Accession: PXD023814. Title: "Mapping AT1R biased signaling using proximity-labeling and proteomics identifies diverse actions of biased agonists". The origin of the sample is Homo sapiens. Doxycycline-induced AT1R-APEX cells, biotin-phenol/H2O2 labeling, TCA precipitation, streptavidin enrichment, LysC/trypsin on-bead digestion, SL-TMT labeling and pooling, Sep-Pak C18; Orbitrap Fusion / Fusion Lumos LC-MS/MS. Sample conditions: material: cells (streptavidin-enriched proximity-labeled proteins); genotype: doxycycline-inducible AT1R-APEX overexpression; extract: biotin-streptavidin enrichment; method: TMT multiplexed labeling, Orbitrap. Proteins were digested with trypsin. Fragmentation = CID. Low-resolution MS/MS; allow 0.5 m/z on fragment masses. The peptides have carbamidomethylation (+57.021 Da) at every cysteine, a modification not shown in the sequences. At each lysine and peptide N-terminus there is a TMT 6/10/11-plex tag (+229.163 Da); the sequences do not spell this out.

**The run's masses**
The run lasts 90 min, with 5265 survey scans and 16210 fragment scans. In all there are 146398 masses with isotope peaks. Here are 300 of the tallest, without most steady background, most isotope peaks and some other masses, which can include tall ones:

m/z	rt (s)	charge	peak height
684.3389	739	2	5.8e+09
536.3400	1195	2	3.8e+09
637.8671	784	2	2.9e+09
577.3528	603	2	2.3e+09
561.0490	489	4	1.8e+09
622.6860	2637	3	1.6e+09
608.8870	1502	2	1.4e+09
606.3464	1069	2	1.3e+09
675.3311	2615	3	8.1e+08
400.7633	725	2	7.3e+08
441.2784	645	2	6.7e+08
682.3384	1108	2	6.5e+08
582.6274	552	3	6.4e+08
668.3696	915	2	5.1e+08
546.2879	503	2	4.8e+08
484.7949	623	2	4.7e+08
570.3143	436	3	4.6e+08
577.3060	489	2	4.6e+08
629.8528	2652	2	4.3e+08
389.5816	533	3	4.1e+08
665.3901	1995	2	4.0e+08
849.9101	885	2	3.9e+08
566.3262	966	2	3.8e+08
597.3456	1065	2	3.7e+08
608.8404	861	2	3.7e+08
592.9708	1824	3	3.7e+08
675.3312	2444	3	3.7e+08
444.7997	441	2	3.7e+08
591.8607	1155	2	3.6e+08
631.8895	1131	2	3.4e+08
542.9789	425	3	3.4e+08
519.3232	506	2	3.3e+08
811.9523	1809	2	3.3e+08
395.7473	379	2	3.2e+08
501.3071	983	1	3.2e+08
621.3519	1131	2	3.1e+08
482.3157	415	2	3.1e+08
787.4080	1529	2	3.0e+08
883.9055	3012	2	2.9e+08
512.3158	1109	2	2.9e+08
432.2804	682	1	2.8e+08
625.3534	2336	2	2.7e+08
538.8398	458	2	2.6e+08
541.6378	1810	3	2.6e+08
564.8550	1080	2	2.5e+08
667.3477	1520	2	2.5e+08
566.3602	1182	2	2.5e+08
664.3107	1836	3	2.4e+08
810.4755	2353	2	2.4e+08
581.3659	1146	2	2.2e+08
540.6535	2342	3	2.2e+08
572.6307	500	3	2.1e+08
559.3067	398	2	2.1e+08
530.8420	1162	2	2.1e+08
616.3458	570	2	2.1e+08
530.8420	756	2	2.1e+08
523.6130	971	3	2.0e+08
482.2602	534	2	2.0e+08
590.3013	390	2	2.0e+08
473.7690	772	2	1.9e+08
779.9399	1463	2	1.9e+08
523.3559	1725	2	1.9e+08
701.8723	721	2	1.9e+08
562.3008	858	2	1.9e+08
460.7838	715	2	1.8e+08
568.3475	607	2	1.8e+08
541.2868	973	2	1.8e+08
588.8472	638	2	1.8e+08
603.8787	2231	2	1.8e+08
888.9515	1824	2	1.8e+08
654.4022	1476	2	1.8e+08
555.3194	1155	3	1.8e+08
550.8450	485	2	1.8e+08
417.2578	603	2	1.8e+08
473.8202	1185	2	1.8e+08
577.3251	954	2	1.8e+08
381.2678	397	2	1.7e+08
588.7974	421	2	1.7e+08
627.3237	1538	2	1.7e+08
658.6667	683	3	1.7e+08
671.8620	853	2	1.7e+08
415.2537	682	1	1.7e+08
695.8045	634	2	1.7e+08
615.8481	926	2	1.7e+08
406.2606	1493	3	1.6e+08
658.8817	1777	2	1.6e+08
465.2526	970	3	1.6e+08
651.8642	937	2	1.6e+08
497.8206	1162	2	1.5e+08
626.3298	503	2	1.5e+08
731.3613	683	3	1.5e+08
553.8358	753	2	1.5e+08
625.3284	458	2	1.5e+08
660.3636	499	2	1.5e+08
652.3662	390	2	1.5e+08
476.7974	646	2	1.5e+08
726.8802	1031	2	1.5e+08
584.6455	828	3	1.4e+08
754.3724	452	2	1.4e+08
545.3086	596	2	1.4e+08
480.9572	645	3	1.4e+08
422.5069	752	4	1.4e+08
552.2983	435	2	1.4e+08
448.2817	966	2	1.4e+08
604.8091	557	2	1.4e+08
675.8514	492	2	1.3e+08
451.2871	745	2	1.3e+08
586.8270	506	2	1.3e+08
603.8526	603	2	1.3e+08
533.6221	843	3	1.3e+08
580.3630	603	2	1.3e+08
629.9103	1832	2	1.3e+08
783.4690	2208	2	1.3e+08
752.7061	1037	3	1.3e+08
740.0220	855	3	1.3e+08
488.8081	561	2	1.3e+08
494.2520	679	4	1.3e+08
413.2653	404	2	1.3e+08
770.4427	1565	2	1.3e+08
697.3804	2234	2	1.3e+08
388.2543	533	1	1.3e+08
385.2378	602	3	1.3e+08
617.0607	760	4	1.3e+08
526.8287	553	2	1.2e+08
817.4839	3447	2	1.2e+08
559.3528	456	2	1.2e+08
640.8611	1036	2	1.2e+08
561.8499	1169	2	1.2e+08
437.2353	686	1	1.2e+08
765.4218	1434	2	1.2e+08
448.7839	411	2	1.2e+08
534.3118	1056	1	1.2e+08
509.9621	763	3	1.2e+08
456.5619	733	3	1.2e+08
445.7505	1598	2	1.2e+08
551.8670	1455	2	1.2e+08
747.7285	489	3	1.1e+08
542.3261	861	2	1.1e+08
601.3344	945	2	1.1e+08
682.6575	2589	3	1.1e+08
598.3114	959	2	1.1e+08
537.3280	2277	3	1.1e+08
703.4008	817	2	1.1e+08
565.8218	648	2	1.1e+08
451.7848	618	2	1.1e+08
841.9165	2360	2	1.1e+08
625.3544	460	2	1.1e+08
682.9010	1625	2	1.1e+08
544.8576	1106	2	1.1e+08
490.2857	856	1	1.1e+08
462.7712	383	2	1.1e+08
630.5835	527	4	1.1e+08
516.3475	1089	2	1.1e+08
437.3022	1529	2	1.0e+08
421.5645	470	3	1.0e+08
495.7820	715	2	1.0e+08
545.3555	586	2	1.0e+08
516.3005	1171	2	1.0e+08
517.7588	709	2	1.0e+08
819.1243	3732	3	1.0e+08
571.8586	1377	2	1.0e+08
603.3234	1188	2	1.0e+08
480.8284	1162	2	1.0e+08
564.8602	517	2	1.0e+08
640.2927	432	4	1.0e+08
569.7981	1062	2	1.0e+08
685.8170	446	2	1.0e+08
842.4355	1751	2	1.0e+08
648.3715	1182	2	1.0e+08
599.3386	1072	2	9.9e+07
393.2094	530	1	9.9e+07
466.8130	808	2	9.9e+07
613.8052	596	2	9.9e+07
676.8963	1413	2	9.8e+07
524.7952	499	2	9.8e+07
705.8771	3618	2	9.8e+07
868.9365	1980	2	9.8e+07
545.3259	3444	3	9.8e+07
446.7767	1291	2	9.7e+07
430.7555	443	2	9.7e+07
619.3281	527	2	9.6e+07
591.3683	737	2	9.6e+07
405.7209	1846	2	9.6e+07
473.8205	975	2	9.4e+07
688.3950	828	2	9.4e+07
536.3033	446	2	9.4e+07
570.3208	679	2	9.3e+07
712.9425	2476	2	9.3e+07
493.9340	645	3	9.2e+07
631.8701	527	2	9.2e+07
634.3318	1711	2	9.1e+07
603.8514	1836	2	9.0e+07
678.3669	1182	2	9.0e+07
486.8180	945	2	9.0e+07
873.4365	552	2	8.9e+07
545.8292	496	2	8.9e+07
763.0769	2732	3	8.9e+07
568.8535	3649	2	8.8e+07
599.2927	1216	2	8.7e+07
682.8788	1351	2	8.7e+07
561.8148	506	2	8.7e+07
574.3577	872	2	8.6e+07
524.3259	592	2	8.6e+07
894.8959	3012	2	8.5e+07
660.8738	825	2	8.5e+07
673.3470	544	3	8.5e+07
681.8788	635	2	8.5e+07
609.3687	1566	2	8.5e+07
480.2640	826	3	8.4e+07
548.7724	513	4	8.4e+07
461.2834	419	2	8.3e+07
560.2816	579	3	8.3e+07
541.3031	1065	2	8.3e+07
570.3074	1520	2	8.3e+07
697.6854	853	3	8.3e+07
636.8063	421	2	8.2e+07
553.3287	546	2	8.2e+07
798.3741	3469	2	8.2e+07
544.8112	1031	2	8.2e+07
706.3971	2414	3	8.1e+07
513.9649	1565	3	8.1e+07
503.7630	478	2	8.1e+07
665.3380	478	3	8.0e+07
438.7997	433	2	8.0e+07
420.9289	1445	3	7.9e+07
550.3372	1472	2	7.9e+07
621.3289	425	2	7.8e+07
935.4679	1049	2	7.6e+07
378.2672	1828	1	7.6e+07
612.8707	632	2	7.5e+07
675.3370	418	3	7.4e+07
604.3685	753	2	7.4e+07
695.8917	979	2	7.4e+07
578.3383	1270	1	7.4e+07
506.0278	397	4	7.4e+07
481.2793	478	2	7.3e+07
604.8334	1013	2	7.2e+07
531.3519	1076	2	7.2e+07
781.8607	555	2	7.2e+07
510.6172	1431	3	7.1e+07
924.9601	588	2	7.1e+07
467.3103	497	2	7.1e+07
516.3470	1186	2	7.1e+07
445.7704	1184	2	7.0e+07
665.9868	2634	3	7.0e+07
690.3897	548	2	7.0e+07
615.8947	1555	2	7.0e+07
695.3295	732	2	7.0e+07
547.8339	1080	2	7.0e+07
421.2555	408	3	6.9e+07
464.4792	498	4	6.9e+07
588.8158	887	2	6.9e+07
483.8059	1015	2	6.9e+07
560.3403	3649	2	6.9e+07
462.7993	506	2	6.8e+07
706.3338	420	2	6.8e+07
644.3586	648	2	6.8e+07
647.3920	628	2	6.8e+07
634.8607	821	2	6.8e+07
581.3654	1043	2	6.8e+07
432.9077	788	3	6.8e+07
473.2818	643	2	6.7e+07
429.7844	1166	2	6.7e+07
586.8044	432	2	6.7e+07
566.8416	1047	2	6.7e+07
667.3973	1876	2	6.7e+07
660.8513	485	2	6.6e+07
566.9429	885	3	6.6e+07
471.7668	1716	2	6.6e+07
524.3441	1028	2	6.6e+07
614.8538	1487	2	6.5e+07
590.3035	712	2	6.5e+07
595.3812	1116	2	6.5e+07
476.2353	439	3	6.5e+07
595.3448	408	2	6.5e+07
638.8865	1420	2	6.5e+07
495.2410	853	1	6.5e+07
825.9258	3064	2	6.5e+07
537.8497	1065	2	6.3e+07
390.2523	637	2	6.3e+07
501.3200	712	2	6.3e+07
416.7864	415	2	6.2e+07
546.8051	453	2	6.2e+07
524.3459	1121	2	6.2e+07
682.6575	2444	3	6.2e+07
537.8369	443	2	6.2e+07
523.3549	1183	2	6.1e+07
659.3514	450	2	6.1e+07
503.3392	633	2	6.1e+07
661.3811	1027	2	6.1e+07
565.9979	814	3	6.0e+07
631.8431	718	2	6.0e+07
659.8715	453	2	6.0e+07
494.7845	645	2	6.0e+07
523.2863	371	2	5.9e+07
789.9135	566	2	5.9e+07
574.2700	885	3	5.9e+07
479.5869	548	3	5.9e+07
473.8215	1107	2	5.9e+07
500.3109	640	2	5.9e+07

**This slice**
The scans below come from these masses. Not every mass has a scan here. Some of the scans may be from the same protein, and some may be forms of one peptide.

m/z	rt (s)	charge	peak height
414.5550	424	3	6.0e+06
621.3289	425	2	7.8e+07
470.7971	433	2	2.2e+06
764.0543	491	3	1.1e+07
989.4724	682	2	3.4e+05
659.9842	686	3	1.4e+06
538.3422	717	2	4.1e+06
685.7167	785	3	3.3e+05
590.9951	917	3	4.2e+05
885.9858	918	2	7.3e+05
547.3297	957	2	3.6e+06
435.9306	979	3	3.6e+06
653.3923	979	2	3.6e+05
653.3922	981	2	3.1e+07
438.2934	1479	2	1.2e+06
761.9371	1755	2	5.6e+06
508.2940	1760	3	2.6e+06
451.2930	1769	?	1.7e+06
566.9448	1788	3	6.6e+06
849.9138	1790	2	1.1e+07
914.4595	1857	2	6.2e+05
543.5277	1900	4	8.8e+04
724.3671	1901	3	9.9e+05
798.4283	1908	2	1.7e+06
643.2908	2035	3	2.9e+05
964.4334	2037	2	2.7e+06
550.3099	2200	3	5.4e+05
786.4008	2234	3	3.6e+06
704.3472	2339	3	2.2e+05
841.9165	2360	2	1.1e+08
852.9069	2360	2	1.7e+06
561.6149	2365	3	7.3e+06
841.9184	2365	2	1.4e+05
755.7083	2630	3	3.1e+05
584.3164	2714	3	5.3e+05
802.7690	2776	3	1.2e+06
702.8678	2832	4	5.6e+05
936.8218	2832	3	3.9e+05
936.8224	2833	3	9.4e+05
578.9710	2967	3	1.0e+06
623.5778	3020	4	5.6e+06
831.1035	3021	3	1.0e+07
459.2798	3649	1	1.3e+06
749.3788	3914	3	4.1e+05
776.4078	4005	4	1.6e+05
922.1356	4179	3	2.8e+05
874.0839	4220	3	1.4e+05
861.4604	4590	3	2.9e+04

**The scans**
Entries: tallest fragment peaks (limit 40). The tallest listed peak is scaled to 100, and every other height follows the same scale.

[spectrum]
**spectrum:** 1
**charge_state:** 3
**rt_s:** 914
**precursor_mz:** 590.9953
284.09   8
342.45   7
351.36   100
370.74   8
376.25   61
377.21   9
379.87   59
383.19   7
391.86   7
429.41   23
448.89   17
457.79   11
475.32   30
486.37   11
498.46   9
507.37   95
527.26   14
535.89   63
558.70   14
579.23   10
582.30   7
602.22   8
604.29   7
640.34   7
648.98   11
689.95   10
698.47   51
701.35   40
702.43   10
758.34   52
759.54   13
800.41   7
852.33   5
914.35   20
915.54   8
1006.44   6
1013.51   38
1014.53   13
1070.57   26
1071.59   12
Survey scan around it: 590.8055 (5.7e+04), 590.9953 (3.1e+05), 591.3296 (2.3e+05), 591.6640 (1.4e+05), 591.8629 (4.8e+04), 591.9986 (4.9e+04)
Fragment ions: y1 +K at 376.25 | y2 +V at 475.32 | y3 +E at 604.29 | y4 +P at 701.35 | y4++ at 351.36 | y5 +G at 758.34 | y5++ at 379.87 | y6++ +V at 429.41 | y7++ +N at 486.37 | b3 +QED at 602.22 | b5 +PT at 800.41 | b6 +N at 914.35 | b6++ at 457.79 | b7 +V at 1013.51 | b7++ at 507.37 | b8 +G at 1070.57 | b8++ at 535.89 | b10++ +PE at 648.98 | b11++ +V at 698.47 | b6-H2O++ at 448.89 | b7-H2O++ at 498.46 | y1 iso1 at 377.21 | y4 iso1 at 702.43 | y5 iso1 at 759.54 | b6 iso1 at 915.54 | b7 iso1 at 1014.53 | b8 iso1 at 1071.59
Possible identities:
1) QEDPTNVGPEVK (prob. 99%)

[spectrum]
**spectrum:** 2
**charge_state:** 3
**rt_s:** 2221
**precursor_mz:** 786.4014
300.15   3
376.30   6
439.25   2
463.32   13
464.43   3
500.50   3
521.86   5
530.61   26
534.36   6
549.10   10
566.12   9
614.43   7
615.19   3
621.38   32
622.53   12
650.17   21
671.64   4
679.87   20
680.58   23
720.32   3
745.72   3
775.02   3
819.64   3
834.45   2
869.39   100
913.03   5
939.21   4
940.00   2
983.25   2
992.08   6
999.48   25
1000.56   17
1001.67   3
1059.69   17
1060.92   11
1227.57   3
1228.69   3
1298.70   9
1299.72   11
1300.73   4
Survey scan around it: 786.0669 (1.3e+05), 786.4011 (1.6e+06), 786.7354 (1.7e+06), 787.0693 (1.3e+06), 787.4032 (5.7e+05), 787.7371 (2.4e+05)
Fragment ions: y1 +K at 376.30 | y2 +S at 463.32 | y3 +A at 534.36 | y4 +S at 621.38 | y5 +V at 720.32 | y6 +N at 834.45 | y8 +PQ at 1059.69 | y8++ at 530.61 | y9++ +A at 566.12 | y11++ +PM at 679.87 | b7 at 999.48 | b9 +PM at 1227.57 | b9++ at 614.43 | b10 +A at 1298.70 | b10++ at 650.17 | b13++ +PQN at 819.64 | b14++ +V at 869.39 | y2 iso1 at 464.43 | y4 iso1 at 622.53 | b7 iso1 at 1000.56
Possible identities:
1) VSSSDYMPMAPQNVSASK (prob. 99%)

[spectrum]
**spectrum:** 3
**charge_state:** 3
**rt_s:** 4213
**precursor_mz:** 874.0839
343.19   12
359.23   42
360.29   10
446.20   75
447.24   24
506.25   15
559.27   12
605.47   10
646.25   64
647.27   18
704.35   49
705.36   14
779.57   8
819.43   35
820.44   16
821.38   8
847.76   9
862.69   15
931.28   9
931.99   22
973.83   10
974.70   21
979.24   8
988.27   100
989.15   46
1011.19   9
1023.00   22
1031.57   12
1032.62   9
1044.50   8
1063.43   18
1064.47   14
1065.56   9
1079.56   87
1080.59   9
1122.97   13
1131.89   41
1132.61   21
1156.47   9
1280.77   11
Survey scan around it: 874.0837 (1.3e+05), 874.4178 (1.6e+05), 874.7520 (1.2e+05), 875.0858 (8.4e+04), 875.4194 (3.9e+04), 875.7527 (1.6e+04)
Fragment ions: y3 +PSR at 359.23 | y4 +S at 446.20 | y5 +L at 559.27 | y6 +S at 646.25 | y13++ at 779.57 | b1 +I at 343.19 | b2 +Y at 506.25 | b3 +V at 605.47 | b4 +V at 704.35 | b5 +D at 819.43 | b7 +PF at 1063.43 | b13++ at 931.28 | b14++ +I at 988.27 | b15++ +S at 1031.57 | b17++ +LS at 1131.89 | b8-H2O at 1132.61 | y3 iso1 at 360.29 | y4 iso1 at 447.24 | y6 iso1 at 647.27 | b4 iso1 at 705.36 | b5 iso1 at 820.44 | b7 iso1 at 1064.47
Possible identities:
1) IYVVDPFSECCM[+15.9949]DISLSPSR (prob. 99%)

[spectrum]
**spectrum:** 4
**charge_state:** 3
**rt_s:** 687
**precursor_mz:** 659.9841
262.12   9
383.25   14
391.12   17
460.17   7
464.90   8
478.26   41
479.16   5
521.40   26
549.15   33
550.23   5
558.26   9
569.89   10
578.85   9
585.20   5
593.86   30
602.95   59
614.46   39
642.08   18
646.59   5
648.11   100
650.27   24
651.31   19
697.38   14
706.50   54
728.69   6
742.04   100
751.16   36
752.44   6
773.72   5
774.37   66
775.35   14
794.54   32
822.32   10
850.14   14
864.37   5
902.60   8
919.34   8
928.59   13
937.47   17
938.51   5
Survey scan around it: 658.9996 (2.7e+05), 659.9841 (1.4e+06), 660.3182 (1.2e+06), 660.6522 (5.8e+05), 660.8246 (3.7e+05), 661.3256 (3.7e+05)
Fragment ions: y2 +SR at 262.12 | y3 +E at 391.12 | y4 +S at 478.26 | y5 +A at 549.15 | y6 +T at 650.27 | y8 +AT at 822.32 | y9 +D at 937.47 | y12++ +PGL at 602.95 | b3 +CPA at 558.26 | b5 +SE at 774.37 | b7 +PG at 928.59 | b7++ at 464.90 | b8++ +L at 521.40 | b9++ +D at 578.85 | b10++ +A at 614.46 | b14++ at 794.54 | b16++ +ES at 902.60 | y9-H2O at 919.34 | b9-H2O++ at 569.89 | b12-H2O++ at 706.50 | b13-H2O++ at 742.04 | b15-H2O++ at 850.14 | y7 or b13++ at 751.16 | y4 iso1 at 479.16 | y5 iso1 at 550.23 | b5 iso1 at 775.35 | y9 iso1 at 938.51
Possible identities:
1) CPASEPGLDATTASESR (prob. 99%)

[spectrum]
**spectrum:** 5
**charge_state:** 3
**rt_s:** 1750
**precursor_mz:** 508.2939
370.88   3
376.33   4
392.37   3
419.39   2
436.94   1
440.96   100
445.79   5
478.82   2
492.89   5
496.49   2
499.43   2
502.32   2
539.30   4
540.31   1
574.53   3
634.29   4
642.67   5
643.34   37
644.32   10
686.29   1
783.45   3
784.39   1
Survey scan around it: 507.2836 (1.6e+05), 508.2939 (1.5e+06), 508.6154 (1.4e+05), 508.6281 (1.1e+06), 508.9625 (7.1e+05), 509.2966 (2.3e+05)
Fragment ions: y1 +K at 376.33 | y2 +Y at 539.30 | y4 +PF at 783.45 | y4++ at 392.37 | y5++ +P at 440.96 | b5 at 643.34 | b6++ +P at 370.88 | b8++ +PF at 492.89 | b9++ +Y at 574.53 | y2 iso1 at 540.31 | b5 iso1 at 644.32 | y4 iso1 at 784.39
Possible identities:
1) AAAAEPPFYK (prob. 99%)

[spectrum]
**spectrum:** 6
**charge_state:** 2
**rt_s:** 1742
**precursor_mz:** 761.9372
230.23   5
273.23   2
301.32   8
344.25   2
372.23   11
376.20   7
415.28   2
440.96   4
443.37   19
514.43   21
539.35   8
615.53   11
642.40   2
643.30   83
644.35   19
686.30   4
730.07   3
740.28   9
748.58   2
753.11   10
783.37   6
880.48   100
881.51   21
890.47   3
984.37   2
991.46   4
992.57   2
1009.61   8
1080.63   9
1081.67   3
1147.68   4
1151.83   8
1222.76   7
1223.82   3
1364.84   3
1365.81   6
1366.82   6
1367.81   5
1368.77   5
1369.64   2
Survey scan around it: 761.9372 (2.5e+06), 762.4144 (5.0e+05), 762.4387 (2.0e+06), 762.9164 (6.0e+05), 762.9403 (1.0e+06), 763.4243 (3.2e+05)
The same neutral mass as scan 5, at another charge and at about the same time. Recurring here: scan 5's b5, y1, y2, y4 and y5++.
Fragment ions: y1 +K at 376.20 | y2 +Y at 539.35 | y3 +F at 686.30 | y4 +P at 783.37 | y5 +P at 880.48 | y5++ at 440.96 | y6 +E at 1009.61 | y7 +A at 1080.63 | y8 +A at 1151.83 | y9 +A at 1222.76 | b1 +A at 301.32 | b2 +A at 372.23 | b3 +A at 443.37 | b4 +A at 514.43 | b5 +E at 643.30 | b6 +P at 740.28 | b8 +PF at 984.37 | b9 +Y at 1147.68 | y6-H2O at 991.46 | a1 at 273.23 | a2 at 344.25 | a3 at 415.28 | a5 at 615.53 | parent-H2O++ at 753.11 | b5 iso1 at 644.35 | y5 iso1 at 881.51 | y7 iso1 at 1081.67 | y9 iso1 at 1223.82
Possible identities:
1) AAAAEPPFYK (prob. 99%)

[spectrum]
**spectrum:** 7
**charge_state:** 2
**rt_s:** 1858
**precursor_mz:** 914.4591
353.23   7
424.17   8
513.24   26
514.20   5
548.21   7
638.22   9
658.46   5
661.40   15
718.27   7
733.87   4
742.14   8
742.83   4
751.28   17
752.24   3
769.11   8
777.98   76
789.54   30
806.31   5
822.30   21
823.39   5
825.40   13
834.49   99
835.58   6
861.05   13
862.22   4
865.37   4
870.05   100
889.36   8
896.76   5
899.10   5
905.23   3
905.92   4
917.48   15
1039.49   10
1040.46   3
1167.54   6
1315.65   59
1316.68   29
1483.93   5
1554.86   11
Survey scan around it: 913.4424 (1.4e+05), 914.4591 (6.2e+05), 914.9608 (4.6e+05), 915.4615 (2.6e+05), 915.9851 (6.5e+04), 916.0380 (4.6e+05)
Fragment ions: y6 at 513.24 | y11 at 1039.49 | y13 +GA at 1167.54 | b3 +CGT at 548.21 | b4 +L at 661.40 | b5 +G at 718.27 | b6 +A at 789.54 | b7 +Q at 917.48 | b11 at 1315.65 | b13 +PA at 1483.93 | b14 +A at 1554.86 | a7 at 889.36 | y6 iso1 at 514.20 | y11 iso1 at 1040.46 | b11 iso1 at 1316.68
Possible identities:
1) CGTLGAQPDGEPAALAA (prob. 99%)

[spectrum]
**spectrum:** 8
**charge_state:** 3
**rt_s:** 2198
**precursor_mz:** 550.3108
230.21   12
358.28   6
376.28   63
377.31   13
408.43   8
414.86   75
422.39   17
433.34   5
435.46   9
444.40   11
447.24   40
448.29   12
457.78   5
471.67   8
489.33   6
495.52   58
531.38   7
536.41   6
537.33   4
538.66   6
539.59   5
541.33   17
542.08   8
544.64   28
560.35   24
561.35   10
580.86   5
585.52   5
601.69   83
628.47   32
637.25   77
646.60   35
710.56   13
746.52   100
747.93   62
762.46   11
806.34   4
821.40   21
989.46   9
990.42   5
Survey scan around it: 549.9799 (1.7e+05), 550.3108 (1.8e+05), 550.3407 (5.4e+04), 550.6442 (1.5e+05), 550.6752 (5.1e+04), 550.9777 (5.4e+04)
Fragment ions: y1 +K at 376.28 | y4 +SPW at 746.52 | b3 +SEN at 560.35 | b9++ at 637.25 | y1-H2O at 358.28 | y7-H2O++ at 536.41 | b9-H2O++ at 628.47 | b7++ or y6++ at 495.52 | y1 iso1 at 377.31 | b3 iso1 at 561.35
Possible identities:
1) SENVLMSPWK (prob. 60%)

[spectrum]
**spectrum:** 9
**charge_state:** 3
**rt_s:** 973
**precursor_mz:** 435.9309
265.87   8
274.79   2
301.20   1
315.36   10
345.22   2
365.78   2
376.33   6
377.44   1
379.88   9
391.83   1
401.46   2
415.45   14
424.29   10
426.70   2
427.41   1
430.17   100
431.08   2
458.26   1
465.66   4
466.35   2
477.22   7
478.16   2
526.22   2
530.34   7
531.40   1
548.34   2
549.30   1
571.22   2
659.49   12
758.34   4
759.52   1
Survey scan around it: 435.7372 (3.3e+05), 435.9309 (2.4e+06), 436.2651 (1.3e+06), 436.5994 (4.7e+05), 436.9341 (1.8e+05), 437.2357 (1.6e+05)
Fragment ions: y1 +K at 376.33 | y2 +T at 477.22 | y3 +A at 548.34 | b4 at 659.49 | b5 +V at 758.34 | b5++ at 379.88 | b6++ +A at 415.45 | b7++ +T at 465.66 | y3-H2O at 530.34 | y4-H2O++ at 315.36 | b3-H2O at 526.22 | parent-H2O+++ at 430.17 | y1 iso1 at 377.44 | y2 iso1 at 478.16 | y3-H2O iso1 at 531.40 | b5 iso1 at 759.52
Possible identities:
1) NLSDVATK (prob. 95%)

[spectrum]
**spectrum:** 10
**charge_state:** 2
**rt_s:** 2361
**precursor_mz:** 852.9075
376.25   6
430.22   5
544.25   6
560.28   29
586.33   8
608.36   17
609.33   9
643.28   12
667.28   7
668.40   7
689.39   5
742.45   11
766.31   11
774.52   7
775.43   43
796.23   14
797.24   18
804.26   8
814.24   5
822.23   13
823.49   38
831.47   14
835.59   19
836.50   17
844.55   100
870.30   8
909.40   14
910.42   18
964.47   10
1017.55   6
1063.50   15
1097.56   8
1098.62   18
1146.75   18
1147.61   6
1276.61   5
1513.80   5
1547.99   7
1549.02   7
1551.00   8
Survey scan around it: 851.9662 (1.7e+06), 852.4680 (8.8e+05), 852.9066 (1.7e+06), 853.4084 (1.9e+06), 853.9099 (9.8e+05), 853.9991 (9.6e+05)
Fragment ions: y5 at 667.28 | y6 +E at 796.23 | y9++ +GE[+21.9819]D at 560.28 | b4 at 586.33 | b5 +G at 643.28 | b7 +E[+21.9819]D at 909.40 | a6 at 766.31
Possible identities:
1) AIGDGEDEMLFTR plus a sodium ion in place of a proton (+21.982 Da), site not determined (prob. 35%)

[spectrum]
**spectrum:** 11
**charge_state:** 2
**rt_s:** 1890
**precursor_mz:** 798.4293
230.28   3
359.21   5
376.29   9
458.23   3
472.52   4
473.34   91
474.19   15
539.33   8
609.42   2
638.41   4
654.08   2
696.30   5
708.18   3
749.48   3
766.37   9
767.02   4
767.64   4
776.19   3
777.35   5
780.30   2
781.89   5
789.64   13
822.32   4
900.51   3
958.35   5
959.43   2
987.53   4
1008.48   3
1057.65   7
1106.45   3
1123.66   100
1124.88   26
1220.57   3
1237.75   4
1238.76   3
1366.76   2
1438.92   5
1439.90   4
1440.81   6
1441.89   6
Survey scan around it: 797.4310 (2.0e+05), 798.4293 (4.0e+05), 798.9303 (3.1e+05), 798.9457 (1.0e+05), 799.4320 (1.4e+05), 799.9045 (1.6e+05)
Fragment ions: y1 +K at 376.29 | y2 +P at 473.34 | y8 at 1237.75 | b2 +EV at 458.23 | b5 +SYN at 822.32 | b6 +W at 1008.48 | b7 +D at 1123.66 | b7-NH3 at 1106.45 | parent-H2O++ at 789.64 | y2 iso1 at 474.19 | y8 iso1 at 1238.76
Possible identities:
1) EVSYNWDPK (prob. 99%)

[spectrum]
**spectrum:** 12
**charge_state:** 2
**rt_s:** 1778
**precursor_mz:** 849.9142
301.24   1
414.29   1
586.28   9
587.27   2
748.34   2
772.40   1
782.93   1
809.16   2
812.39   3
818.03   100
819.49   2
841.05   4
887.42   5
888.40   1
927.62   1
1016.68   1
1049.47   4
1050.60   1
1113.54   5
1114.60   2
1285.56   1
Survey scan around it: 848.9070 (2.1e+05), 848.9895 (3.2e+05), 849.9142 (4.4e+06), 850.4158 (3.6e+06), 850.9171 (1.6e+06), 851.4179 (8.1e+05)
Fragment ions: y6 at 812.39 | y9 +GED at 1113.54 | b1 +A at 301.24 | b2 +I at 414.29 | b4 +GD at 586.28 | b6 +GE at 772.40 | b7 +D at 887.42 | parent-H2O++ at 841.05 | b4 iso1 at 587.27 | b7 iso1 at 888.40 | y9 iso1 at 1114.60
Possible identities:
1) AIGDGEDEM[+15.9949]LFTR (prob. 99%)

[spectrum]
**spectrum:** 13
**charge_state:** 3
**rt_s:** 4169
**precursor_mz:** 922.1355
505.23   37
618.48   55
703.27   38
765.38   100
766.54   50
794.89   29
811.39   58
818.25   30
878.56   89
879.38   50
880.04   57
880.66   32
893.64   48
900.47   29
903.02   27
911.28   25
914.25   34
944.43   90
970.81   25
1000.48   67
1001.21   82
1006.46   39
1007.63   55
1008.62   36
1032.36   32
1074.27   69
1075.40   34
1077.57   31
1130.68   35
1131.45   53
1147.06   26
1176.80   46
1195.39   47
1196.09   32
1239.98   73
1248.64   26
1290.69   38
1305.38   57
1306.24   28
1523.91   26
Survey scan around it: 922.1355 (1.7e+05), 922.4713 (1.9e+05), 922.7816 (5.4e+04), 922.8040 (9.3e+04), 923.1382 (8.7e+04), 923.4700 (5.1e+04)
Fragment ions: y2 +EK at 505.23 | y3 +L at 618.48 | y4 +F at 765.38 | y5 +L at 878.56 | y6 +E at 1007.63 | y11++ at 794.89 | b4 at 703.27 | b5 +D at 818.25 | b7 +CV at 1077.57 | b15++ at 1000.48 | b16++ +F at 1074.27 | b17++ +L at 1130.68 | b18++ +E at 1195.39 | y4 iso1 at 766.54 | y6 iso1 at 1008.62
Possible identities:
1) MQVDDCVVAQNMHELFLEK (prob. 99%)

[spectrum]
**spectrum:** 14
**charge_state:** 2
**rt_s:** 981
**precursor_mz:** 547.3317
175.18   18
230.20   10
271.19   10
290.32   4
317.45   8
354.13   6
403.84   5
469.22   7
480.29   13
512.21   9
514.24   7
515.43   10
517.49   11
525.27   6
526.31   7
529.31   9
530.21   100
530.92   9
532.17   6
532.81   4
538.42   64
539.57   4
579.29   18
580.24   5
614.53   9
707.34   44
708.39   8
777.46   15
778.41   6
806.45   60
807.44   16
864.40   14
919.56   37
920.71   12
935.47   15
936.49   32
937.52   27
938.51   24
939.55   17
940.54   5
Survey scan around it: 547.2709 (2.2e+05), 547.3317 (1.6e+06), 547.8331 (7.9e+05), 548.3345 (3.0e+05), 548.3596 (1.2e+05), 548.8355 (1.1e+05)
Fragment ions: y1 +R at 175.18 | y4 +QVI at 515.43 | y5 +V at 614.53 | y6 +Y at 777.46 | b1 +S at 317.45 | b2 +Y at 480.29 | b3 +V at 579.29 | b4 +Q at 707.34 | b5 +V at 806.45 | b6 +I at 919.56 | y2-NH3 at 271.19 | parent-H2O++ at 538.42 | b3 iso1 at 580.24 | b4 iso1 at 708.39 | y6 iso1 at 778.41 | b5 iso1 at 807.44 | b6 iso1 at 920.71
Possible identities:
1) SYVQVIR (prob. 99%)

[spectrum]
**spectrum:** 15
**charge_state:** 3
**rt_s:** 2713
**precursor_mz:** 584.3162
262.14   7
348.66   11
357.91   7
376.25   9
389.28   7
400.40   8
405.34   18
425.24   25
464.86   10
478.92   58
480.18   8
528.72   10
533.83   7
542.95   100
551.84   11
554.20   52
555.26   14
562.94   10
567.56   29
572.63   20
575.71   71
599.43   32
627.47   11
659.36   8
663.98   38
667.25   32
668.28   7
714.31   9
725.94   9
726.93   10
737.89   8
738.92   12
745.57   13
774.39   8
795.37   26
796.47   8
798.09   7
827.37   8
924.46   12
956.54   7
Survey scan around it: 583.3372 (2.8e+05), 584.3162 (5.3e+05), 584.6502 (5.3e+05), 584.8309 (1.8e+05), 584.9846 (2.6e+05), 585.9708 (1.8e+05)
Fragment ions: y2 +SR at 262.14 | y3 +Y at 425.24 | y4 +E at 554.20 | y5 +L at 667.25 | y6 +Q at 795.37 | y7 +E at 924.46 | y9++ +SL at 562.94 | b2 +HI at 480.18 | b4 +FS at 714.31 | b4++ at 357.91 | b5 +L at 827.37 | b6 +E at 956.54 | b6++ at 478.92 | b7++ +Q at 542.95 | b9++ +LE at 663.98 | b10++ +Y at 745.57 | y6-H2O++ at 389.28 | b7-H2O++ at 533.83 | b8++ or a3 at 599.43 | b3 or y10-H2O++ at 627.47 | y4 iso1 at 555.26 | y5 iso1 at 668.28 | y6 iso1 at 796.47
Possible identities:
1) HIFSLEQLEYSR (prob. 99%)

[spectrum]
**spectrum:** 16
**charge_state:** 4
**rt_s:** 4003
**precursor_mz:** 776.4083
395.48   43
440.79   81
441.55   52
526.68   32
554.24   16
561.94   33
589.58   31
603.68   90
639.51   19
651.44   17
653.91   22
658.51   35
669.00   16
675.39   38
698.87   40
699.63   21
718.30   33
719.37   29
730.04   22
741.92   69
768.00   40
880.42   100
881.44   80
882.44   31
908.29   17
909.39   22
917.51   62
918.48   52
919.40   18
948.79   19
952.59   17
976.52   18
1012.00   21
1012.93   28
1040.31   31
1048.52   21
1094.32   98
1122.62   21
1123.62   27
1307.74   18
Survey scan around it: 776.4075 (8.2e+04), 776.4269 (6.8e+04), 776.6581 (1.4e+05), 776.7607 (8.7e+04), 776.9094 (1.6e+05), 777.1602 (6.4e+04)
Fragment ions: y5 at 880.42 | y5++ at 440.79 | b5 at 718.30 | b7 +AQ at 917.51 | b19++ at 976.52 | b20++ +A at 1012.00
Possible identities:
1) CGTLGAQPDGEPAALAAAAAAEPPFYK (prob. 60%)

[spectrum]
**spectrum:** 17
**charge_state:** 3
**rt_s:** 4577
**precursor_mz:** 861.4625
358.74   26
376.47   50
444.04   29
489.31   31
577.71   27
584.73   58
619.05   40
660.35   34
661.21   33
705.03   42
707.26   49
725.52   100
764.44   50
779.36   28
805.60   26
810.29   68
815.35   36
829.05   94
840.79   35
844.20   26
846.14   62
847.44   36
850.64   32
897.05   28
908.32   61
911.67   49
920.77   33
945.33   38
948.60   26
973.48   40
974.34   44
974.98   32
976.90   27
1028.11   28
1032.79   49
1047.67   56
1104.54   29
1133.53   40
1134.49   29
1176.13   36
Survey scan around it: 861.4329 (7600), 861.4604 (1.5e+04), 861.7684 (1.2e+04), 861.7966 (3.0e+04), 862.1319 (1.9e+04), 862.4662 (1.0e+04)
Fragment ions: y1 +K at 376.47 | y2 +L at 489.31 | y10++ at 725.52 | y11++ +C at 805.60 | b5 at 810.29 | b6 +Y at 973.48 | b7 +C at 1133.53 | b14++ at 974.34 | b15++ +M[+15.9949] at 1047.67 | b16++ +L at 1104.54 | b7 iso1 at 1134.49
Possible identities:
1) LLQPEYCPDPLYEVM[+15.9949]LK (prob. 90%)

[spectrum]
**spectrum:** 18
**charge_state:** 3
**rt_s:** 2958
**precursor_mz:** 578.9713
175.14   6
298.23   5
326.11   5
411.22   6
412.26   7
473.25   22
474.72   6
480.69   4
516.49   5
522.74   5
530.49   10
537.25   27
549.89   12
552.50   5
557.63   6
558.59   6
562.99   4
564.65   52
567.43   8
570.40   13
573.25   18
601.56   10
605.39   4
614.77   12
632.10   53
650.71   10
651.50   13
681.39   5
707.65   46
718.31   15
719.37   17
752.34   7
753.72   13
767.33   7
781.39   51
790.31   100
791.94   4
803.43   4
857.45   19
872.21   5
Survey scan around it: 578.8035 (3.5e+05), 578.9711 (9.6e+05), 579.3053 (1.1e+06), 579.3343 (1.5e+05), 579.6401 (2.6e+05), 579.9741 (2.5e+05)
Fragment ions: -
Possible identities: unassigned

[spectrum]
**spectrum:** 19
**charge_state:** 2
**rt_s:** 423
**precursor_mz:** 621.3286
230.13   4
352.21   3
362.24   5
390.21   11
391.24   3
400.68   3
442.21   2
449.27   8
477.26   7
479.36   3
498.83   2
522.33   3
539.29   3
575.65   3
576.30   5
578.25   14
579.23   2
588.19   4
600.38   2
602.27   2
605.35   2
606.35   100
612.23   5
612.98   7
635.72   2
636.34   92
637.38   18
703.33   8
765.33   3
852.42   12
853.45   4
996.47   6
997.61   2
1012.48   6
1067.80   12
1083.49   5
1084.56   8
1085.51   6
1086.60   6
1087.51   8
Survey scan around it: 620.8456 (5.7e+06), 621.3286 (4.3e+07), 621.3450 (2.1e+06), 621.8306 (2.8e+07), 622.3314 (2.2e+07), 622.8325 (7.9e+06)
Fragment ions: y4 at 442.21 | y5 +P at 539.29 | y6 +P at 636.34 | y7 +E at 765.33 | y8 +S at 852.42 | b1 +C at 390.21 | b2 +S at 477.26 | b3 +E at 606.35 | b4 +P at 703.33 | b7 +PPV at 996.47 | y5-NH3 at 522.33 | b3-H2O at 588.19 | a1 at 362.24 | a2 at 449.27 | a3 at 578.25 | b1 iso1 at 391.24 | y6 iso1 at 637.38 | y8 iso1 at 853.45 | b7 iso1 at 997.61
Possible identities:
1) CSEPPPVAR (prob. 99%)

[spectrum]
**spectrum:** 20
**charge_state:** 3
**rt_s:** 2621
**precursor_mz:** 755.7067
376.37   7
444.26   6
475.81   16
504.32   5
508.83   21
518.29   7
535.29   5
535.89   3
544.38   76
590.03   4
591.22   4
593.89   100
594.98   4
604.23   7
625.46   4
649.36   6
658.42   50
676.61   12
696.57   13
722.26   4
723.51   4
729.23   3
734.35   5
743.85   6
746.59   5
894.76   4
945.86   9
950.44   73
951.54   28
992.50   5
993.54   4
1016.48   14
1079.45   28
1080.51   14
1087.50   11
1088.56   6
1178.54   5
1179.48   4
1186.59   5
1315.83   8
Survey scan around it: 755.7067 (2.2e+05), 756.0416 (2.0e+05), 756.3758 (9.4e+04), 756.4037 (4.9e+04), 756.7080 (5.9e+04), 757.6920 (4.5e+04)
Fragment ions: y4 at 504.32 | y5 +S at 591.22 | y8 +PDF at 950.44 | y8++ at 475.81 | y9 +E at 1079.45 | y10 +V at 1178.54 | y10++ at 590.03 | y11++ +A at 625.46 | b4 at 604.23 | b8 at 1016.48 | b8++ at 508.83 | b9 +A at 1087.50 | b9++ at 544.38 | b10 +V at 1186.59 | b10++ at 593.89 | b11++ +E at 658.42 | b9-H2O++ at 535.29 | b11-H2O++ at 649.36 | y8 iso1 at 951.54 | y9 iso1 at 1080.51 | b9 iso1 at 1088.56 | y10 iso1 at 1179.48
Possible identities:
1) SLSSPDAEAVEPDFSSIER (prob. 90%)

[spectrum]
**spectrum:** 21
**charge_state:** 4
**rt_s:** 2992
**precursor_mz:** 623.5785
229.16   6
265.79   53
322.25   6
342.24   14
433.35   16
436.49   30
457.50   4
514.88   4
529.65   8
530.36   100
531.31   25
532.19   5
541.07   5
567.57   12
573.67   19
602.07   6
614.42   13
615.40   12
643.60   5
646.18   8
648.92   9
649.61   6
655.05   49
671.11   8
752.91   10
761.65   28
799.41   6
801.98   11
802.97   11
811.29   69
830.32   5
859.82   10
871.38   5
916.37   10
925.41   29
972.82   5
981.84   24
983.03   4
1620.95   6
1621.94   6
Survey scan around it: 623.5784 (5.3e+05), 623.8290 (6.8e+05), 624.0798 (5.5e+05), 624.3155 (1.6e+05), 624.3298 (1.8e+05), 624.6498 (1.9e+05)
Fragment ions: y2 +GK at 433.35 | y3 +P at 530.36 | y3++ at 265.79 | y4 +L at 643.60 | y4++ at 322.25 | y6 +PM at 871.38 | y6++ at 436.49 | y8++ +YV at 567.57 | b4 at 614.42 | b6 +GQ at 799.41 | b7++ +N at 457.50 | b8++ +D at 514.88 | b12++ at 761.65 | b13 +V at 1620.95 | b13++ at 811.29 | b14++ +P at 859.82 | b15++ +M at 925.41 | b16++ +L at 981.84 | b13-H2O++ at 801.98 | b15-H2O++ or b15-NH3++ at 916.37 | y3 iso1 at 531.31 | b13 iso1 at 1621.94
Possible identities:
1) SSPLGQNDNSEYVPMLPGK (prob. 90%)

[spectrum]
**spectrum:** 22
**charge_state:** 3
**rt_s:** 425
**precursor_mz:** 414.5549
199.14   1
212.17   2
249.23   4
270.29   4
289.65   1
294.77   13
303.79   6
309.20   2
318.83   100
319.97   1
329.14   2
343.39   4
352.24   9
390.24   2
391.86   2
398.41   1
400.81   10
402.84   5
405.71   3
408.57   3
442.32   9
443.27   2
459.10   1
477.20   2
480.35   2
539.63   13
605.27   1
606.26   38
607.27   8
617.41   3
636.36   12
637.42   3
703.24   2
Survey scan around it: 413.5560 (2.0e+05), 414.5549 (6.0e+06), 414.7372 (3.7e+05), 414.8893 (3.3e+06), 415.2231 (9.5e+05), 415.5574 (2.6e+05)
Same neutral mass as scan 19, in a different charge state and at about the same time. Recurring here: scan 19's b1, b2, b3, b4, y4 and y6.
Fragment ions: y4 at 442.32 | y5++ +P at 270.29 | y6 +P at 636.36 | y6++ at 318.83 | b1 +C at 390.24 | b2 +S at 477.20 | b3 +E at 606.26 | b4 +P at 703.24 | b4++ at 352.24 | b5++ +P at 400.81 | b5-H2O++ at 391.86 | parent-H2O+++ at 408.57 | y4 iso1 at 443.27 | b3 iso1 at 607.27 | y6 iso1 at 637.42
Possible identities:
1) CSEPPPVAR (prob. 99%)

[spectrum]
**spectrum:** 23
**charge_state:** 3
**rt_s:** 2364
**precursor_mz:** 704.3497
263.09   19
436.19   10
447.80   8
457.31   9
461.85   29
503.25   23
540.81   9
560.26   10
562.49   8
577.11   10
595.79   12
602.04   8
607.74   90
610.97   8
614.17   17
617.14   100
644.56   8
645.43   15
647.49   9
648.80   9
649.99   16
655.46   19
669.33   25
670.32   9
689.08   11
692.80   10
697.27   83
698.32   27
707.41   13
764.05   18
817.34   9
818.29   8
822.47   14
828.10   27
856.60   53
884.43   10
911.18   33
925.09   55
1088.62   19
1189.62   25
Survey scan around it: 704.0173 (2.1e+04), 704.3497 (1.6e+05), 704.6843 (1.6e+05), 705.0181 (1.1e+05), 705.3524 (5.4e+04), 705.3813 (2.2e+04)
Fragment ions: y2 +PF at 263.09 | y4 +GH at 457.31 | y8 at 884.43 | y10 +GF at 1088.62 | y11 +T at 1189.62 | b3 +LGC at 560.26 | b4 +H at 697.27 | b6++ +PQ at 461.85 | b8++ +TG at 540.81 | b9++ +F at 614.17 | b10++ +A at 649.99 | b11++ +D at 707.41 | b12++ +I at 764.05 | b13++ +Q at 828.10 | b15++ +GH at 925.09 | b15+++ at 617.14 | a4 at 669.33 | y15++ or b14++ at 856.60
Possible identities:
1) LGCHPQTGFADIQGHPF (prob. 99%)

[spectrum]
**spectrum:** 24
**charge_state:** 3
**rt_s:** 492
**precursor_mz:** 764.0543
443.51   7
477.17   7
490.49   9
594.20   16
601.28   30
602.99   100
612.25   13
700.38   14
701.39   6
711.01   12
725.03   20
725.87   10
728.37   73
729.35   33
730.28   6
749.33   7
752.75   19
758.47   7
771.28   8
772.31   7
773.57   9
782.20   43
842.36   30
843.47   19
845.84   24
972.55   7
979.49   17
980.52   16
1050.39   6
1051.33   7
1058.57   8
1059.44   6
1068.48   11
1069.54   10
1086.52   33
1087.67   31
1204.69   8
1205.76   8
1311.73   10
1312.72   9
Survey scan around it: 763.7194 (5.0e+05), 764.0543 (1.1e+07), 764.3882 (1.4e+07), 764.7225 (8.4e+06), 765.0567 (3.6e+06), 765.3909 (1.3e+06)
Fragment ions: y7 at 728.37 | y8 +N at 842.36 | y9 +H at 979.49 | y9++ at 490.49 | y10 +A at 1050.39 | y12 +PG at 1204.69 | y12++ at 602.99 | y18++ at 845.84 | b4 at 601.28 | b5 +V at 700.38 | b6 +A at 771.28 | b9 +GGS at 972.55 | b10 +N at 1086.52 | b13 +PGA at 1311.73 | b14++ +H at 725.03 | b15++ +N at 782.20 | b10-H2O at 1068.48 | b12-H2O++ or b12-NH3++ at 612.25 | b21++ or a10 at 1058.57 | b5 iso1 at 701.39 | y7 iso1 at 729.35 | y8 iso1 at 843.47 | b13 iso1 at 1312.72
Possible identities:
1) GAQDVAGGSNPGAHNPSANLAR (prob. 90%)

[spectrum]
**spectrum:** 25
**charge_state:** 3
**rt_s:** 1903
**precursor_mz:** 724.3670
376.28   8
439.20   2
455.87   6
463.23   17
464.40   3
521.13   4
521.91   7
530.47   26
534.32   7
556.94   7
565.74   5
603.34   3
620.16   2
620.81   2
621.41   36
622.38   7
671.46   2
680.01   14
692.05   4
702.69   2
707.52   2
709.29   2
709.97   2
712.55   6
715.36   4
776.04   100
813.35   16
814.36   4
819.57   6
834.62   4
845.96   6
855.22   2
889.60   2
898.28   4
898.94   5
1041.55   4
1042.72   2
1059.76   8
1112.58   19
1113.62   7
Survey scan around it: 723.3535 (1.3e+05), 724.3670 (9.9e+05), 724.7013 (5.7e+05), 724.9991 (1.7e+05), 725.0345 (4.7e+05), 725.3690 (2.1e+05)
Against scan 2, the neutral mass is about 186.10 Da lighter. Shared peaks include that scan's y2, y3, y4, y6, y8, y8++ and y11++. Moved by the same mass, divided by the ion's charge: that scan's b7 to 813.35 (b5 here), b9 to 1041.55 (b7 here), b10 to 1112.58 (b8 here), b14++ to 776.04 (b12++ here).
Fragment ions: y2 +SK at 463.23 | y3 +A at 534.32 | y4 +S at 621.41 | y6 +NV at 834.62 | y8 +PQ at 1059.76 | y8++ at 530.47 | y11++ +PMA at 680.01 | b5 at 813.35 | b7 +PM at 1041.55 | b8 +A at 1112.58 | b12++ at 776.04 | b13++ +S at 819.57 | b14++ +A at 855.22 | y4-H2O at 603.34 | b14-H2O++ at 845.96 | y2 iso1 at 464.40 | y4 iso1 at 622.38 | b5 iso1 at 814.36 | b7 iso1 at 1042.72 | b8 iso1 at 1113.62
Possible identities:
1) SSDYMPMAPQNVSASK (prob. 99%)

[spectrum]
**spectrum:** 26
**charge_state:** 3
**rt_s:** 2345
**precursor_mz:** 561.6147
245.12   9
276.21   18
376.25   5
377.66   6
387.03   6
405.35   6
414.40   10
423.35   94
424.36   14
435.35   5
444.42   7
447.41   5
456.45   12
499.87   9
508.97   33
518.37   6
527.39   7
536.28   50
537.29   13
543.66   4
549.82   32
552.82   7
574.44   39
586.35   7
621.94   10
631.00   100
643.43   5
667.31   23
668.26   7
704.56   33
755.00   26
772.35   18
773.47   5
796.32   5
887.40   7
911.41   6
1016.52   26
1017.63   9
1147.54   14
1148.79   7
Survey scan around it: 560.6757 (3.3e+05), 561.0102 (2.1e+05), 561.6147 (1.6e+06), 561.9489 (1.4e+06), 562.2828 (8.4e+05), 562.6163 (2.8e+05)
Against scan 12, the neutral mass is about 15.99 Da lighter. Recurring here: that scan's b2, b4, b6 and b7. Shifted by that mass: that scan's y6 to 796.32.
Fragment ions: y2 +TR at 276.21 | y3 +F at 423.35 | y4 +L at 536.28 | y5 +M at 667.31 | y6 +E at 796.32 | y7 +D at 911.41 | y7++ at 456.45 | b2 +AI at 414.40 | b4 +GD at 586.35 | b5 +G at 643.43 | b6 +E at 772.35 | b6++ at 387.03 | b7 +D at 887.40 | b7++ at 444.42 | b8 +E at 1016.52 | b8++ at 508.97 | b9 +M at 1147.54 | b9++ at 574.44 | b10++ +L at 631.00 | b11++ +F at 704.56 | b12++ +T at 755.00 | y3-H2O at 405.35 | y4-H2O at 518.37 | y7-H2O++ at 447.41 | b6-H2O++ at 377.66 | b7-H2O++ at 435.35 | b8-H2O++ at 499.87 | b10-H2O++ at 621.94 | y3 iso1 at 424.36 | y4 iso1 at 537.29 | y5 iso1 at 668.26 | b6 iso1 at 773.47 | b8 iso1 at 1017.63
Possible identities:
1) AIGDGEDEMLFTR (prob. 99%)

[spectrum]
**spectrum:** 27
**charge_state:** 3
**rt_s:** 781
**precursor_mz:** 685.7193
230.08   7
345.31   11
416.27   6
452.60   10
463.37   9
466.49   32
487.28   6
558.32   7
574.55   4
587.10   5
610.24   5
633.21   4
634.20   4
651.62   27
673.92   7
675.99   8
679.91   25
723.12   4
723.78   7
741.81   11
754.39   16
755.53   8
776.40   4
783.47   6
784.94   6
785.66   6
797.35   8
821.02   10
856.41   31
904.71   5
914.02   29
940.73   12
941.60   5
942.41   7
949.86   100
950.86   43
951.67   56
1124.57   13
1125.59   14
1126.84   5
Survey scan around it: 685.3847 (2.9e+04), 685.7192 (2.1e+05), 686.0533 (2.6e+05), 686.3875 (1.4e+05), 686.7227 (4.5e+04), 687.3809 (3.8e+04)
Fragment ions: y2 +SK at 463.37 | y3 +F at 610.24 | y5 +GS at 754.39 | y7 +GE at 940.73 | y9 +PS at 1124.57 | y10++ +K at 741.81 | y11++ +S at 784.94 | y13++ +AA at 856.41 | b1 +D at 345.31 | b2 +A at 416.27 | b3 +A at 487.28 | b4 +S at 574.55 | b5++ +K at 466.49 | b7++ +PS at 558.32 | b8++ +G at 587.10 | b9++ +E at 651.62 | b11++ +GS at 723.78 | y5 iso1 at 755.53 | y7 iso1 at 941.60
Possible identities:
1) DAASKPSGEGSFSK (prob. 99%)

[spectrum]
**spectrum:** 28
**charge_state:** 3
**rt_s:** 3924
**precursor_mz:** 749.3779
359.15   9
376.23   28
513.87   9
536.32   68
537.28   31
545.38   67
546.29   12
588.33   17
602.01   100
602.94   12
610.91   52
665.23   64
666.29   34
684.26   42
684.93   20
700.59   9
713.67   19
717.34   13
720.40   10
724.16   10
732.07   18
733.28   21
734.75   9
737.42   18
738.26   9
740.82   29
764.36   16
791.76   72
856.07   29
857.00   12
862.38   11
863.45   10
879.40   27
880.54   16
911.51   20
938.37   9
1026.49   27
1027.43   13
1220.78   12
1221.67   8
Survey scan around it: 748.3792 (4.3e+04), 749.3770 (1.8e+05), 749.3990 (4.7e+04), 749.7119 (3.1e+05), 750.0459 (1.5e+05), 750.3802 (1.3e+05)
Fragment ions: y1 +K at 376.23 | y2 +C at 536.32 | y3 +E at 665.23 | y4 +V at 764.36 | y5 +D at 879.40 | y6 +F at 1026.49 | y6++ at 513.87 | b1 +E at 359.15 | b5 at 862.38 | b9++ at 610.91 | b10++ +F at 684.26 | b12++ +DV at 791.76 | b13++ +E at 856.07 | b9-H2O++ at 602.01 | b8-H2O++ or b2 at 545.38 | y2 iso1 at 537.28 | y3 iso1 at 666.29 | y5 iso1 at 880.54 | y6 iso1 at 1027.43
Possible identities:
1) EWPGYGSTLFDVECK (prob. 99%)

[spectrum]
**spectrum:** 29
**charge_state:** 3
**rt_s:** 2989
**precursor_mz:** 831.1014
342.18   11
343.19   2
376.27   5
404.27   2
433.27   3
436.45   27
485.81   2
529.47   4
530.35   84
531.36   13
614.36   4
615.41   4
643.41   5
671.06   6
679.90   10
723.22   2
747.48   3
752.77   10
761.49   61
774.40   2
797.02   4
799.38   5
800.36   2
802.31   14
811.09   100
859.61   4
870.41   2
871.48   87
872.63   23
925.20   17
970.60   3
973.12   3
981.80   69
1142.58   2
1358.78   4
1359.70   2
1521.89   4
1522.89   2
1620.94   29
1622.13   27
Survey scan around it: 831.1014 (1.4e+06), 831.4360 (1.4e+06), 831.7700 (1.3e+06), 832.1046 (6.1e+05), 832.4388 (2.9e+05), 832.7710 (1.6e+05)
The same neutral mass as scan 21, in a different charge state and at about the same time. The peaks in common include that scan's b14++, b15++, b16++, y2, y3, y4, y6 and y6++.
Fragment ions: y2 +GK at 433.27 | y3 +P at 530.35 | y4 +L at 643.41 | y5 +M at 774.40 | y6 +P at 871.48 | y6++ at 436.45 | y7 +V at 970.60 | y7++ at 485.81 | b2 +SS at 404.27 | b4 +PL at 614.36 | b6 +GQ at 799.38 | b9 +NDN at 1142.58 | b11 +SE at 1358.78 | b11++ at 679.90 | b12 +Y at 1521.89 | b12++ at 761.49 | b13 +V at 1620.94 | b13++ at 811.09 | b14++ +P at 859.61 | b15++ +M at 925.20 | b16++ +L at 981.80 | b11-H2O++ at 671.06 | b12-H2O++ or b12-NH3++ at 752.77 | b13-H2O++ or b13-NH3++ at 802.31 | y3 iso1 at 531.36 | b6 iso1 at 800.36 | y6 iso1 at 872.63 | b11 iso1 at 1359.70 | b12 iso1 at 1522.89 | b13 iso1 at 1622.13
Possible identities:
1) SSPLGQNDNSEYVPMLPGK (prob. 99%)

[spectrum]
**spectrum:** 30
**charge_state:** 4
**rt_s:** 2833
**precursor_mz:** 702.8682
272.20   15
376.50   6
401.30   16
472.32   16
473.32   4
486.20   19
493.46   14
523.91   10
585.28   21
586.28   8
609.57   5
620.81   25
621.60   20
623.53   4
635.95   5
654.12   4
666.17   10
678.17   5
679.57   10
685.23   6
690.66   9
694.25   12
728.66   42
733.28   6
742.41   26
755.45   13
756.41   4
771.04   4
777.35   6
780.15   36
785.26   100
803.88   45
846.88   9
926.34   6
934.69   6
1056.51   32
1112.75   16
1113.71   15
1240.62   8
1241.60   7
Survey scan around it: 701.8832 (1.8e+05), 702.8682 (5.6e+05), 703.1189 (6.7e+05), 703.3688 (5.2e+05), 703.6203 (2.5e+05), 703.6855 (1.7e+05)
Fragment ions: y2 +PR at 272.20 | y3 +E at 401.30 | y4 +A at 472.32 | y7 +GII at 755.45 | y11 at 1240.62 | y11++ at 620.81 | b7++ at 493.46 | b10++ +PST at 635.95 | b12++ +QG at 728.66 | b13++ +L at 785.26 | b16++ +PDS at 934.69 | b18++ +WG at 1056.51 | b19++ +I at 1112.75 | y5 or b9++ at 585.28 | y4 iso1 at 473.32 | y7 iso1 at 756.41 | y11 iso1 at 1241.60
Possible identities:
1) RESNTPAPSTQGLPDSWGIIAEPR (prob. 90%)

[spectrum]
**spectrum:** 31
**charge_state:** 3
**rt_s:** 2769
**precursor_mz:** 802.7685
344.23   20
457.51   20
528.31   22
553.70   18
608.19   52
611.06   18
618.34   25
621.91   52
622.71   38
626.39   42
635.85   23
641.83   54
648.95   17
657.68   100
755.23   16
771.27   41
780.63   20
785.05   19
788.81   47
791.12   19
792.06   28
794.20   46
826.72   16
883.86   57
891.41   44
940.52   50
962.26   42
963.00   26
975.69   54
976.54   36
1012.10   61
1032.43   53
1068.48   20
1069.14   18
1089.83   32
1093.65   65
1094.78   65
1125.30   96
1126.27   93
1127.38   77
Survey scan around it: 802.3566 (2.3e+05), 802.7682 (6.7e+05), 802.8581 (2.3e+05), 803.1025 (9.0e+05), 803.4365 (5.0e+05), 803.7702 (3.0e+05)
Fragment ions: -
Possible identities: unknown

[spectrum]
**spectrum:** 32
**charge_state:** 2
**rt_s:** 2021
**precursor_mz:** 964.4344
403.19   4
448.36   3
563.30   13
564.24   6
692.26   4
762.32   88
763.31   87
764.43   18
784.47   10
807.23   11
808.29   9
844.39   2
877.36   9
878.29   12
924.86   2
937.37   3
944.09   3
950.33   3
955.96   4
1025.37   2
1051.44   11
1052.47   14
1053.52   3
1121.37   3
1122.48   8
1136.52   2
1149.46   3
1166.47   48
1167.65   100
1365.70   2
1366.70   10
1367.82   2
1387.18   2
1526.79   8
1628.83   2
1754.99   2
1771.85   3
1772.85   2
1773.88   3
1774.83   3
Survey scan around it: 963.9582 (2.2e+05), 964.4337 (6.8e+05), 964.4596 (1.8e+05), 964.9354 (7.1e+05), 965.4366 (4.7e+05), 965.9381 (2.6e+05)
Fragment ions: y3 +PMR at 403.19 | y6 +PYV at 762.32 | y7 +D at 877.36 | y9 +ED at 1121.37 | y11 +ED at 1365.70 | b2 +AF at 448.36 | b3 +D at 563.30 | b4 +E at 692.26 | b5 +D at 807.23 | b7 +ED at 1051.44 | b8 +D at 1166.47 | b8-NH3 at 1149.46 | b3 iso1 at 564.24
Possible identities:
1) AFDEDEDDPYVPMR (prob. 99%)

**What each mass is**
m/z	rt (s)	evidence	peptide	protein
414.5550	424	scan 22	CSEPPPVAR	IRS4
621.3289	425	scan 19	CSEPPPVAR	IRS4
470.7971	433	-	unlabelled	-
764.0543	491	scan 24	GAQDVAGGSNPGAHNPSANLAR	IRS4
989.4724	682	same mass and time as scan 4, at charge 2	CPASEPGLDATTASESR	INF2
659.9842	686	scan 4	CPASEPGLDATTASESR	INF2
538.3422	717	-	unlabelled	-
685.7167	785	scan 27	DAASKPSGEGSFSK	IRS4
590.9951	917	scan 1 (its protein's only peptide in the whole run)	QEDPTNVGPEVK	FAM120B (rests on one peptide)
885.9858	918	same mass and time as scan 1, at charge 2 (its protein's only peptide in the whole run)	QEDPTNVGPEVK	FAM120B (rests on one peptide)
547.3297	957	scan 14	SYVQVIR	SNX18
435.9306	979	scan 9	NLSDVATK	JUP
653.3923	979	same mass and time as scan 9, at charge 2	NLSDVATK	JUP
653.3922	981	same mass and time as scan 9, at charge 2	NLSDVATK	JUP
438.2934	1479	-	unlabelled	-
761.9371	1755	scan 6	AAAAEPPFYK	IRS4
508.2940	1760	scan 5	AAAAEPPFYK	IRS4
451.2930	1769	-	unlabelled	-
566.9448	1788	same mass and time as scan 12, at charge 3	AIGDGEDEM[+15.9949]LFTR	IRS4
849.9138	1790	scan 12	AIGDGEDEM[+15.9949]LFTR	IRS4
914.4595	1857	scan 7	CGTLGAQPDGEPAALAA	IRS4
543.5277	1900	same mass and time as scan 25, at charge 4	SSDYMPMAPQNVSASK	IRS4
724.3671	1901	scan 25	SSDYMPMAPQNVSASK	IRS4
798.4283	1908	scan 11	EVSYNWDPK	IRS4
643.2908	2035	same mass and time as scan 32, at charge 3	AFDEDEDDPYVPMR	IRS4
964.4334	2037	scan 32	AFDEDEDDPYVPMR	IRS4
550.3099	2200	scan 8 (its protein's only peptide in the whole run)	SENVLMSPWK (uncertain)	TASOR2, if the peptide is right (rests on one peptide)
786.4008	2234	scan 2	VSSSDYMPMAPQNVSASK	IRS4
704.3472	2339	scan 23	LGCHPQTGFADIQGHPF	PRKCI
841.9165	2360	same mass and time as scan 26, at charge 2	AIGDGEDEMLFTR	IRS4
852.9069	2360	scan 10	AIGDGEDEMLFTR with a sodium ion in place of a proton (+21.982 Da) (unlocalised) (only a guess)	IRS4, if the peptide is right
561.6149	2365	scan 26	AIGDGEDEMLFTR	IRS4
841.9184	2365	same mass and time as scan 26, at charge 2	AIGDGEDEMLFTR	IRS4
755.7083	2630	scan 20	SLSSPDAEAVEPDFSSIER	INF2
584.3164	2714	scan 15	HIFSLEQLEYSR	MYO10
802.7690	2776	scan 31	unlabelled	-
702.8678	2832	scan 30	RESNTPAPSTQGLPDSWGIIAEPR	IRS4
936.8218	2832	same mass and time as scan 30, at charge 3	RESNTPAPSTQGLPDSWGIIAEPR	IRS4
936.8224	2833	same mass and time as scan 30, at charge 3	RESNTPAPSTQGLPDSWGIIAEPR	IRS4
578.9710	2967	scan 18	unlabelled	-
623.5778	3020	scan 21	SSPLGQNDNSEYVPMLPGK	IRS4
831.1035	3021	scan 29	SSPLGQNDNSEYVPMLPGK	IRS4
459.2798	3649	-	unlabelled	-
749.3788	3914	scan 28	EWPGYGSTLFDVECK	MYO10
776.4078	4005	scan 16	CGTLGAQPDGEPAALAAAAAAEPPFYK (uncertain)	IRS4, if the peptide is right
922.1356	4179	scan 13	MQVDDCVVAQNMHELFLEK	IRS4
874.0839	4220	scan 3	IYVVDPFSECCM[+15.9949]DISLSPSR	IRS4
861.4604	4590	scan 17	LLQPEYCPDPLYEVM[+15.9949]LK	MET

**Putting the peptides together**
- Scans 2, 3, 5, 6, 7, 11, 12, 13, 19, 21, 22, 24, 25, 26, 27, 29, 30 and 32: 14 peptides of Insulin receptor substrate 4 (IRS4, O14654). These scans cover residues 206-232, 309-327, 385-397, 691-704, 712-729, 817-835, 844-866, 929-952, 1045-1073 and 1177-1198 of its 1257 residues. Scans 10 and 16 may belong here too.
- Scans 4 and 20: 2 peptides of Inverted formin-2 (INF2, Q27J81). These scans cover residues 586-604 and 1029-1045 of its 1249 residues.
- Scans 15 and 28: 2 peptides of Unconventional myosin-X (MYO10, Q9HD67). These scans cover residues 465-476 and 1949-1963 of its 2058 residues.